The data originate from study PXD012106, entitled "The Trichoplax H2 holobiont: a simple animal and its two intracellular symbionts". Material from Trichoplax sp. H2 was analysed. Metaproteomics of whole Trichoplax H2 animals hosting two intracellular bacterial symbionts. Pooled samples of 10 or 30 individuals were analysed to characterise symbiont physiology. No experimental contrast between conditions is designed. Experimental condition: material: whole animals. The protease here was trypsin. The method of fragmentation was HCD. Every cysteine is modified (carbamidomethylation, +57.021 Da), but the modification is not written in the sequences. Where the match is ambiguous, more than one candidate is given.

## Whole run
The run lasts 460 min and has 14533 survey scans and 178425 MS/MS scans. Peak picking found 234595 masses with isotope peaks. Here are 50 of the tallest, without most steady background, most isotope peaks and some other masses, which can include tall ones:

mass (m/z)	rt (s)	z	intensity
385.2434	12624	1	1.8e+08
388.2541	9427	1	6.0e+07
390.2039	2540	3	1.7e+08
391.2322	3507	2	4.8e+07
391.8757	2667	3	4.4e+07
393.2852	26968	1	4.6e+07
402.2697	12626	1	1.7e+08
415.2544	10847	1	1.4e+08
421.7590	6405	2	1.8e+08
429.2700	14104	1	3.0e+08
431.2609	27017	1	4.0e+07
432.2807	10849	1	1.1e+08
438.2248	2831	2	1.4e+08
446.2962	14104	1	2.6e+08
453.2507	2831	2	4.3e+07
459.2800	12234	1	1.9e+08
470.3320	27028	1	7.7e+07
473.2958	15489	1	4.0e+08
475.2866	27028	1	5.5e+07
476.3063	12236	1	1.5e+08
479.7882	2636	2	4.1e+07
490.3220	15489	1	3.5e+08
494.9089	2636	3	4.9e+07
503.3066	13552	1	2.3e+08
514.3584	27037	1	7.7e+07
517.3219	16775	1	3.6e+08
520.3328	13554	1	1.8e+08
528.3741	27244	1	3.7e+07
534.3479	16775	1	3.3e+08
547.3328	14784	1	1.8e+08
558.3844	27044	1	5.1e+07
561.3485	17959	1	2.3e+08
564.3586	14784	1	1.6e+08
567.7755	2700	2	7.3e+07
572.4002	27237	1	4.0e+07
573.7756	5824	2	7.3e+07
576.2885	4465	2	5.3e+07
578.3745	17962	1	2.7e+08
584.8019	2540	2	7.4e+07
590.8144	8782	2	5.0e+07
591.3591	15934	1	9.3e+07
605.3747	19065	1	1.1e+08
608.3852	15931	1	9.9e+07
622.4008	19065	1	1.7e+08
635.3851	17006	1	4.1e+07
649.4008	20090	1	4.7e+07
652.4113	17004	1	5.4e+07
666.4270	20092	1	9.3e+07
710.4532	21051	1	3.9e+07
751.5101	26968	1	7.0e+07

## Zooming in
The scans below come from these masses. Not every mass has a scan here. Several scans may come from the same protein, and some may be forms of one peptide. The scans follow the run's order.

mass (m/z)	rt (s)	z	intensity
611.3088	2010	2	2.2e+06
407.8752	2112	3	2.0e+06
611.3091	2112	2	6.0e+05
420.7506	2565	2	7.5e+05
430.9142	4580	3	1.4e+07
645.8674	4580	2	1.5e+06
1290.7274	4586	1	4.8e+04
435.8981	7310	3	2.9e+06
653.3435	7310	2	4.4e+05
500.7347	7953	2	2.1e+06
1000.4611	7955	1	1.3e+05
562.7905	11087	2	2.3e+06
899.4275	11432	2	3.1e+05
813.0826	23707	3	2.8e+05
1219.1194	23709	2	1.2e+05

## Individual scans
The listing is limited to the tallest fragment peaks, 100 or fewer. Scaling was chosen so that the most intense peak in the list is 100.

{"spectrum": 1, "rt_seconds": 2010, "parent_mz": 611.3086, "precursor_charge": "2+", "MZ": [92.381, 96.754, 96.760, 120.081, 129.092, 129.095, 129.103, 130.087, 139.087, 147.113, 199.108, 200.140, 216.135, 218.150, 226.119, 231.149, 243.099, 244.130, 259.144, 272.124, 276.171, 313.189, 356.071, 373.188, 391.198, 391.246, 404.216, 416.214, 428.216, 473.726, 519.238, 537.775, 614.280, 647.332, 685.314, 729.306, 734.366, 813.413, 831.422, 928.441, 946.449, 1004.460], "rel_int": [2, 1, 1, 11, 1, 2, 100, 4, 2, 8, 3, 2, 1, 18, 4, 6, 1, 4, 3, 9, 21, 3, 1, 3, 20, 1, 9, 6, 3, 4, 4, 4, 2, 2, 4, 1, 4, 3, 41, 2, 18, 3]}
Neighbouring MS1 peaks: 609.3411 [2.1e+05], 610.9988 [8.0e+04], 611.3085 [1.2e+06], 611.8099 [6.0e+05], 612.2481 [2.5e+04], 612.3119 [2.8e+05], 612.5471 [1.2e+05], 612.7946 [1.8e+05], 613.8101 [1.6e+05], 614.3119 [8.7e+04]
Fragment annotation: 147.11: y1 +K | 218.15: y2 +A | 404.22: y4 +GE | 519.24: y5 +D | 647.33: y6 +K | 734.37: y7 +S | 831.42: y8 +P | 416.21: y8^2+ | 946.45: y9 +D | 473.73: y9^2+ | 537.78: y10^2+ +K | 276.17: b2 +FK | 391.20: b3 +D | 1004.46: b9 | 129.10: y1-18 | 130.09: y1-17 | 200.14: y2-18 | 813.41: y8-18 | 928.44: y9-18 | 259.14: b2-17 | 373.19: b3-18 | 216.14: int SK | 244.13: int KD | 313.19: int PSK | 428.22: int KDPS | 614.28: int PSKDGE | 120.08: Imm-F
Putative peptide: FKDPSKDGEAK, near certain, 99%
Source protein: H(+)-transporting two-sector ATPase (TRIADDRAFT_50246, B3RW75, Trichoplax adhaerens)

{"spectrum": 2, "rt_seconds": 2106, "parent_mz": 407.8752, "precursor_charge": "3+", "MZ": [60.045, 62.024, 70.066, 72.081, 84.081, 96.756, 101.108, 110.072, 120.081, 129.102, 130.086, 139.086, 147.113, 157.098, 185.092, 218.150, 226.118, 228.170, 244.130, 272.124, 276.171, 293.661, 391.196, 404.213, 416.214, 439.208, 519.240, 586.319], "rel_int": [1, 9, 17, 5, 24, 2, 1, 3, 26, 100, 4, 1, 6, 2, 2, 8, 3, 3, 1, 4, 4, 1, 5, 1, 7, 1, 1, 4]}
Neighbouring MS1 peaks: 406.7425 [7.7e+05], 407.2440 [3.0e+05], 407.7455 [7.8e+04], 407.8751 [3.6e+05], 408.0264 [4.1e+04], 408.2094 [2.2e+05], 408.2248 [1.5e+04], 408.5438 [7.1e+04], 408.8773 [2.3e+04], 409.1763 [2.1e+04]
Same neutral mass as scan 1, at another charge, but 2 min later. Recurring here: that scan's b2, b3, y1, y2, y4, y5 and y8^2+.
Fragment annotation: 147.11: y1 +K | 218.15: y2 +A | 404.21: y4 +GE | 519.24: y5 +D | 416.21: y8^2+ +PSK | 276.17: b2 +FK | 391.20: b3 +D | 129.10: y1-18 | 130.09: y1-17 | 60.05: Imm-S | 70.07: Imm-P | 84.08: Imm-K-17 | 101.11: Imm-K | 120.08: Imm-F
Putative peptide: FKDPSKDGEAK, near certain, 99%
Source protein: H(+)-transporting two-sector ATPase (TRIADDRAFT_50246, B3RW75, Trichoplax adhaerens)

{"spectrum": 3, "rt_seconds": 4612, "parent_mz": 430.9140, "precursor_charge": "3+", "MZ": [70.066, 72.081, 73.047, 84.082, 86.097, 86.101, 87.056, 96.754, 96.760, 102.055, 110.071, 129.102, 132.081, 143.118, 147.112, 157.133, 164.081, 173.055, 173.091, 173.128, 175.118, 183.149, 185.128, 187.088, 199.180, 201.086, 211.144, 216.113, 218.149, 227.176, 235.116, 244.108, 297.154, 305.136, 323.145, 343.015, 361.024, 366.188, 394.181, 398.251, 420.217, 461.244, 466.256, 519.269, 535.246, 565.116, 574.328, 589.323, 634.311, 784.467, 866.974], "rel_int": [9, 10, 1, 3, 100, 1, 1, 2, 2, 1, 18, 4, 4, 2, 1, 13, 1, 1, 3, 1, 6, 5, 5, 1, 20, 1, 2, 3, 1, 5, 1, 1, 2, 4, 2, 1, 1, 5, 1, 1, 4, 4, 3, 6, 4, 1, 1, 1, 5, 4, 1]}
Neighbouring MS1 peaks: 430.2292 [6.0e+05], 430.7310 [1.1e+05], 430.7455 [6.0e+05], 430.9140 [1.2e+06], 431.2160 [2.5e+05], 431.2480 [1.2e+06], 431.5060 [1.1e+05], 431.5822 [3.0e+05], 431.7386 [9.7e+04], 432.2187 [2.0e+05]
Fragment annotation: 175.12: y1 +R | 461.24: y4 +TGQ | 574.33: y5 +L | 784.47: y7 +PL | 589.32: y11^2+ | 185.13: b2 +LA | 157.13: a2 | 183.15: int PL-28 | 199.18: int LL-28 | 211.14: int PL | 227.18: int LL | 235.12: int HP | 323.15: int ANH | 394.18: int AANH | 70.07: Imm-P | 86.10: Imm-L/I | 87.06: Imm-N | 110.07: Imm-H
Putative peptide: LAANHPLLTGQR, near certain, 99%
Source protein: H(+)-transporting two-sector ATPase (TRIADDRAFT_50246, B3RW75, Trichoplax adhaerens)

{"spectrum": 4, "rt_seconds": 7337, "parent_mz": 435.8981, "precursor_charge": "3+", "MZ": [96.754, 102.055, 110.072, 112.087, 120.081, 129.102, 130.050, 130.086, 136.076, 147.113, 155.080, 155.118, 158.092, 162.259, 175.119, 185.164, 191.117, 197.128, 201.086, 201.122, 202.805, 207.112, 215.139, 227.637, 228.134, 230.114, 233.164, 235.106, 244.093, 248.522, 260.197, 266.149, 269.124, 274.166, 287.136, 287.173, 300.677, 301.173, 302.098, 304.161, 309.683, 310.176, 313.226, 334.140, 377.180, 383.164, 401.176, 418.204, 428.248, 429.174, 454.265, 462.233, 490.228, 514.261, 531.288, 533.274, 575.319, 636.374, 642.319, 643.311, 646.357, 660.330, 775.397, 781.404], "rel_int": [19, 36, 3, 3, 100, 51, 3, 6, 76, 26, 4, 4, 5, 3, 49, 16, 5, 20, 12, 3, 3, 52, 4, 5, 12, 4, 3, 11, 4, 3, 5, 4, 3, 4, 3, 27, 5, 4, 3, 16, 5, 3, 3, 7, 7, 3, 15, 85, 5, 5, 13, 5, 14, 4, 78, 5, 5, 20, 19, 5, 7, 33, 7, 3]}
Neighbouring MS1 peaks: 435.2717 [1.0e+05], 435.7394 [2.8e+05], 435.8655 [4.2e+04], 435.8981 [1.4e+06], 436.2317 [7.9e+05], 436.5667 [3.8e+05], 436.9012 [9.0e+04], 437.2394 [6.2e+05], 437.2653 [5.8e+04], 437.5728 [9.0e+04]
Fragment annotation: 175.12: y1 +R | 304.16: y2 +E | 418.20: y3 +N | 531.29: y4 +L | 266.15: y4^2+ | 660.33: y5 +E | 313.23: b3 +IKA | 428.25: b4 +D | 575.32: b5 +F | 646.36: b6 +A | 775.40: b7 +E | 158.09: y1-17 | 287.14: y2-17 | 401.18: y3-17 | 514.26: y4-17 | 642.32: y5-18 | 201.09: int AE | 228.13: int LN | 244.09: int NE | 334.14: int ADF | 462.23: int KADF | 102.06: Imm-E | 112.09: Imm-R-17 | 120.08: Imm-F
Putative peptide: IKADFAELNER, near certain, 98%
Source protein: H(+)-transporting two-sector ATPase (TRIADDRAFT_50246, B3RW75, Trichoplax adhaerens)

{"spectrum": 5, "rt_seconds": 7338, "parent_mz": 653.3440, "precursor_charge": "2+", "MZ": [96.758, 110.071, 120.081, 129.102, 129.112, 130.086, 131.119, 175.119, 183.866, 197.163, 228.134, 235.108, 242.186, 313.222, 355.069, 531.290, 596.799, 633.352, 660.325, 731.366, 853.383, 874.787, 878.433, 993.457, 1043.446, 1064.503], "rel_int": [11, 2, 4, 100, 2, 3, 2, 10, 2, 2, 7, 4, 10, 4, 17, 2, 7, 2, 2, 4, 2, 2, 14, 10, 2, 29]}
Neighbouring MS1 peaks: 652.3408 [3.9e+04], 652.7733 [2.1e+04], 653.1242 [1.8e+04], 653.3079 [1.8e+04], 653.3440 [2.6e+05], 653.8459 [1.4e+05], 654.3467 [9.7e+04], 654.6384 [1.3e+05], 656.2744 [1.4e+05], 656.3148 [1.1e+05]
The same neutral mass as scan 4, at another charge and at about the same time. Shared peaks include scan 4's b3, y1, y4 and y5.
Fragment annotation: 175.12: y1 +R | 531.29: y4 +LNE | 660.33: y5 +E | 731.37: y6 +A | 878.43: y7 +F | 993.46: y8 +D | 1064.50: y9 +A | 596.80: y10^2+ +K | 242.19: b2 +IK | 313.22: b3 +A | 120.08: Imm-F | 129.11: Imm-R
Putative peptide: IKADFAELNER, near certain, 99%
Source protein: H(+)-transporting two-sector ATPase (TRIADDRAFT_50246, B3RW75, Trichoplax adhaerens)

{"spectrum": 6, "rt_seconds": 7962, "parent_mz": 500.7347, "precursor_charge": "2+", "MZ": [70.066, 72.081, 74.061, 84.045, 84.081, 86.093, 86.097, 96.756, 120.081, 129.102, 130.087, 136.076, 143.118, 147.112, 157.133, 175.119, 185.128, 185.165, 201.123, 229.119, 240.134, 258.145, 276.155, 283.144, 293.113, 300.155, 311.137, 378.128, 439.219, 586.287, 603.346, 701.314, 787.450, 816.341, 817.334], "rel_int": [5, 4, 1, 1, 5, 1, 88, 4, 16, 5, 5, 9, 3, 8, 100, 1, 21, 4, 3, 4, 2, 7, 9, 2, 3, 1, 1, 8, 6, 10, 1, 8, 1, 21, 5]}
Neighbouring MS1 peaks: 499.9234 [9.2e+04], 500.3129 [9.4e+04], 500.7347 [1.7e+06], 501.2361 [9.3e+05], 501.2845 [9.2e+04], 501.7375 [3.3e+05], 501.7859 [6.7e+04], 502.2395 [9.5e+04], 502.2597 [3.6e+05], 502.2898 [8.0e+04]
Fragment annotation: 147.11: y1 +K | 276.16: y2 +E | 439.22: y3 +Y | 586.29: y4 +F | 701.31: y5 +D | 816.34: y6 +D | 185.13: b2 +AL | 300.16: b3 +D | 129.10: y1-18 | 130.09: y1-17 | 258.15: y2-18 | 157.13: a2 | 201.12: int LD-28 | 229.12: int LD | 283.14: int FY-28 | 293.11: int YE | 311.14: int FY | 378.13: int DDF | 84.05: Imm-E-18 | 84.08: Imm-K-17 | 86.10: Imm-L/I | 120.08: Imm-F | 136.08: Imm-Y
Putative peptide: ALDDFYEK, near certain, 99%
Source protein: H(+)-transporting two-sector ATPase (TRIADDRAFT_50246, B3RW75, Trichoplax adhaerens)

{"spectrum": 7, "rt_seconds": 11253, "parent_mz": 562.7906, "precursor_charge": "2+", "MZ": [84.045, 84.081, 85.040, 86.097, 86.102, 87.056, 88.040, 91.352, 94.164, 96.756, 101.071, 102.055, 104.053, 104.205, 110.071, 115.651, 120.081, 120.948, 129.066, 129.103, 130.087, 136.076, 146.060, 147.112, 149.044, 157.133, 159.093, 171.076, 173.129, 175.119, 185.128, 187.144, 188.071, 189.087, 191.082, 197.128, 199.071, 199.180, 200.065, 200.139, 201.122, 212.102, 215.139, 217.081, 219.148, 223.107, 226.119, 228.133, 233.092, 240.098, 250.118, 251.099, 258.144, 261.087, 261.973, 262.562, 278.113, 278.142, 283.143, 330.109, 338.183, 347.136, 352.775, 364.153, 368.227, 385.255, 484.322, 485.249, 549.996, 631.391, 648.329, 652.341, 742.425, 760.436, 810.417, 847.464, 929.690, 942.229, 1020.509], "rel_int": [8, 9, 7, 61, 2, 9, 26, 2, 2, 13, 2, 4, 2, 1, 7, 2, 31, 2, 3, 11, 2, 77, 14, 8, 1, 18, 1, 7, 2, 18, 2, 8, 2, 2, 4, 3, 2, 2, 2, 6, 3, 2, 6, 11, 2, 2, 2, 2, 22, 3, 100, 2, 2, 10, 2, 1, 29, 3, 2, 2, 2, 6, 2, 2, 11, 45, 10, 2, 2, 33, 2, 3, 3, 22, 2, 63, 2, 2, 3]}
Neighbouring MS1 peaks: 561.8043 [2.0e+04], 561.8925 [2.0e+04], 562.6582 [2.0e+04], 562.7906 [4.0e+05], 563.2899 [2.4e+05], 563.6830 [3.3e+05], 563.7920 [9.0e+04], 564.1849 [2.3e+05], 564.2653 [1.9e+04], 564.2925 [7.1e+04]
Fragment annotation: 175.12: y1 +R | 385.26: y3 +PL | 484.32: y4 +V | 631.39: y5 +F | 760.44: y6 +E | 847.46: y7 +S | 278.11: b2 +NY | 368.23: y3-17 | 742.43: y6-18 | 261.09: b2-17 | 347.14: b3-18 | 87.06: a1 | 250.12: a2 | 189.09: int SE-28 | 197.13: int VP | 199.07: int SE-18 | 217.08: int SE | 364.15: int SEF | 84.05: Imm-E-18 | 86.10: Imm-L/I | 102.06: Imm-E | 120.08: Imm-F | 136.08: Imm-Y
Putative peptide: NYSEFVPLR, near certain, 99%
Source protein: H(+)-transporting two-sector ATPase (TRIADDRAFT_50246, B3RW75, Trichoplax adhaerens)

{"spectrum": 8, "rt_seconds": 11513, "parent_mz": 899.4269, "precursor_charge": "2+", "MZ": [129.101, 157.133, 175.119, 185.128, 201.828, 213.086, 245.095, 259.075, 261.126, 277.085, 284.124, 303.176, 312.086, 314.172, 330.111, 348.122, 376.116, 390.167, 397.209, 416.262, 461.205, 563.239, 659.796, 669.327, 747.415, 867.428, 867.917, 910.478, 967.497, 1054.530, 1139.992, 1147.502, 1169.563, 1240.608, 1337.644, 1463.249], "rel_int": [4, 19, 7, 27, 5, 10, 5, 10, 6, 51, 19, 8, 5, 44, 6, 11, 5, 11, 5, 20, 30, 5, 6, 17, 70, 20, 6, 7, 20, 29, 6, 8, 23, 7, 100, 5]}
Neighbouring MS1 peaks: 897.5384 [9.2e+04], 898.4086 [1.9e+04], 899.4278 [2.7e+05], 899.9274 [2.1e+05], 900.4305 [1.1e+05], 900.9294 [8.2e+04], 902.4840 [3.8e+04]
Fragment annotation: 175.12: y1 +R | 303.18: y3 +GA | 416.26: y4 +L | 747.42: y7 +PAY | 910.48: y8 +Y | 967.50: y9 +G | 1054.53: y10 +S | 1169.56: y11 +D | 1337.64: y13 +PA | 669.33: y13^2+ | 185.13: b2 +LA | 314.17: b3 +E | 461.21: b4 +M(ox) | 397.21: b4-64 | 157.13: a2 | 867.43: parent-64^2+ | 245.10: int M(ox)P | 259.08: int EM(ox)-18 | 277.09: int EM(ox) | 284.12: int PAD | 330.11: int AEM(ox)-18 | 348.12: int AEM(ox)
Putative peptide: LAEM(ox)PADSGYPAYLGAR, near certain, 99%
Source protein: H(+)-transporting two-sector ATPase (TRIADDRAFT_50246, B3RW75, Trichoplax adhaerens)

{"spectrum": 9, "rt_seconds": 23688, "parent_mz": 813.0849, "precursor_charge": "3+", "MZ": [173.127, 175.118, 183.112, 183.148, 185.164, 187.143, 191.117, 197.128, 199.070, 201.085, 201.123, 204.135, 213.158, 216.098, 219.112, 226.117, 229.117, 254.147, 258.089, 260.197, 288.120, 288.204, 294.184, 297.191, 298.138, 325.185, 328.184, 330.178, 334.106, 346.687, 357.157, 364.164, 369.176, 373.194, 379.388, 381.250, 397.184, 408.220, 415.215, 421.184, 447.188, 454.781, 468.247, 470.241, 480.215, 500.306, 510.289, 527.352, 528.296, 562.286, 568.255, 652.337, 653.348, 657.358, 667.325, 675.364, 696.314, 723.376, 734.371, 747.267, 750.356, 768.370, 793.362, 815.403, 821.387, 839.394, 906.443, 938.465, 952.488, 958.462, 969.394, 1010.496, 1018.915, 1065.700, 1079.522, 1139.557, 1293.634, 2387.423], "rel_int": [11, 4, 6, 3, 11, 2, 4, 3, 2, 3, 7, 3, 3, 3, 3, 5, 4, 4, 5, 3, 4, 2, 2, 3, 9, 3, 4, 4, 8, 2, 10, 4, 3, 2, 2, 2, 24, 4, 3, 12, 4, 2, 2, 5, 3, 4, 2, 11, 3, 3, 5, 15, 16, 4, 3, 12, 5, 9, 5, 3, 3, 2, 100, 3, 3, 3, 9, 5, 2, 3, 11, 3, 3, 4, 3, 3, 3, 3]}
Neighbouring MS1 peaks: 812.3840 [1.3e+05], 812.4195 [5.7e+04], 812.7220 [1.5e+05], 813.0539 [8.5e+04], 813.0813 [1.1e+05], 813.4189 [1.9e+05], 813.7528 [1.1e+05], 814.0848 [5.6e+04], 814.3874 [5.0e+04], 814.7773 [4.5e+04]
Fragment annotation: 204.14: y2 +GK | 364.16: y3 +C | 421.18: y4 +G | 568.26: y5 +F | 696.31: y7 +GA | 793.36: y8 +P | 397.18: y8^2+ | 906.44: y9 +I | 1293.63: y14 | 213.16: b2 +VL | 328.18: b3 +D | 415.22: b4 +S | 528.30: b5 +L | 675.36: b6 +F | 510.29: b5-18 | 657.36: b6-18 | 185.16: a2 | 500.31: a5 | 173.13: int SL-28 | 183.11: int SL-18 | 191.12: int AF-28 | 201.12: int SL | 216.10: int GGT | 219.11: int AF | 226.12: int PGA | 229.12: int LD | 258.09: int PC | 357.16: int PCV | 470.24: int PCVL
Putative peptide: VLDSLFPCVLGGTTAIPGAFGCGK, very likely, 90%
Source protein: H(+)-transporting two-sector ATPase (TRIADDRAFT_50246, B3RW75, Trichoplax adhaerens)

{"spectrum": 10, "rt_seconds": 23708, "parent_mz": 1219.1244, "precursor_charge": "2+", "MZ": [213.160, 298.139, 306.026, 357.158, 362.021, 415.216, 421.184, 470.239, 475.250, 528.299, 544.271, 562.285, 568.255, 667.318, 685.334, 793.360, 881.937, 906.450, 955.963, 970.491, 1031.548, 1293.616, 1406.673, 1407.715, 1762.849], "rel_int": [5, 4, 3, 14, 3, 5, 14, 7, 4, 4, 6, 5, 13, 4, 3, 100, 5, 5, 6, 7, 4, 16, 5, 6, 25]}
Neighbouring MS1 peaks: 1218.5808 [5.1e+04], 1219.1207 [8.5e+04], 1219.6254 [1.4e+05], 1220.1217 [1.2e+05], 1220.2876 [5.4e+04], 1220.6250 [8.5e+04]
The same neutral mass as scan 9, in a different charge state and at about the same time. Recurring here: that scan's b2, b4, b5, y4, y5, y8, y9 and y14.
Fragment annotation: 421.18: y4 | 568.26: y5 +F | 793.36: y8 +PGA | 906.45: y9 +I | 1293.62: y14 | 1762.85: y18 | 881.94: y18^2+ | 213.16: b2 +VL | 415.22: b4 +DS | 528.30: b5 +L | 357.16: int PCV | 470.24: int PCVL
Putative peptide: VLDSLFPCVLGGTTAIPGAFGCGK, very likely, 90%
Source protein: H(+)-transporting two-sector ATPase (TRIADDRAFT_50246, B3RW75, Trichoplax adhaerens)

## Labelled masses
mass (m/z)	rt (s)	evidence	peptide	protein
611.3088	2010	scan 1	FKDPSKDGEAK	H(+)-transporting two-sector ATPase (B3RW75)
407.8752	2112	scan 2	FKDPSKDGEAK	H(+)-transporting two-sector ATPase (B3RW75)
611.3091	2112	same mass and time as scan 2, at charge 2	FKDPSKDGEAK	H(+)-transporting two-sector ATPase (B3RW75)
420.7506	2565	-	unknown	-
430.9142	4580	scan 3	LAANHPLLTGQR	H(+)-transporting two-sector ATPase (B3RW75)
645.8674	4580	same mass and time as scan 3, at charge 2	LAANHPLLTGQR	H(+)-transporting two-sector ATPase (B3RW75)
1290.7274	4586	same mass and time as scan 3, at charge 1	LAANHPLLTGQR	H(+)-transporting two-sector ATPase (B3RW75)
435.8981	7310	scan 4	IKADFAELNER	H(+)-transporting two-sector ATPase (B3RW75)
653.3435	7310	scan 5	IKADFAELNER	H(+)-transporting two-sector ATPase (B3RW75)
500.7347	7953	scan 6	ALDDFYEK	H(+)-transporting two-sector ATPase (B3RW75)
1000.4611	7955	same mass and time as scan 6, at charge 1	ALDDFYEK	H(+)-transporting two-sector ATPase (B3RW75)
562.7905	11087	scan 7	NYSEFVPLR	H(+)-transporting two-sector ATPase (B3RW75)
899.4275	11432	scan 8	LAEM(ox)PADSGYPAYLGAR	H(+)-transporting two-sector ATPase (B3RW75)
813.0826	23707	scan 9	VLDSLFPCVLGGTTAIPGAFGCGK	H(+)-transporting two-sector ATPase (B3RW75)
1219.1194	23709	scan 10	VLDSLFPCVLGGTTAIPGAFGCGK	H(+)-transporting two-sector ATPase (B3RW75)

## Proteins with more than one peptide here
- Scans 1, 2, 3, 4, 5, 6, 7, 8, 9 and 10: 7 peptides of H(+)-transporting two-sector ATPase (TRIADDRAFT_50246, B3RW75, Trichoplax adhaerens). These scans cover residues 201-236, 345-361, 440-456 and 566-587 of its 597 residues.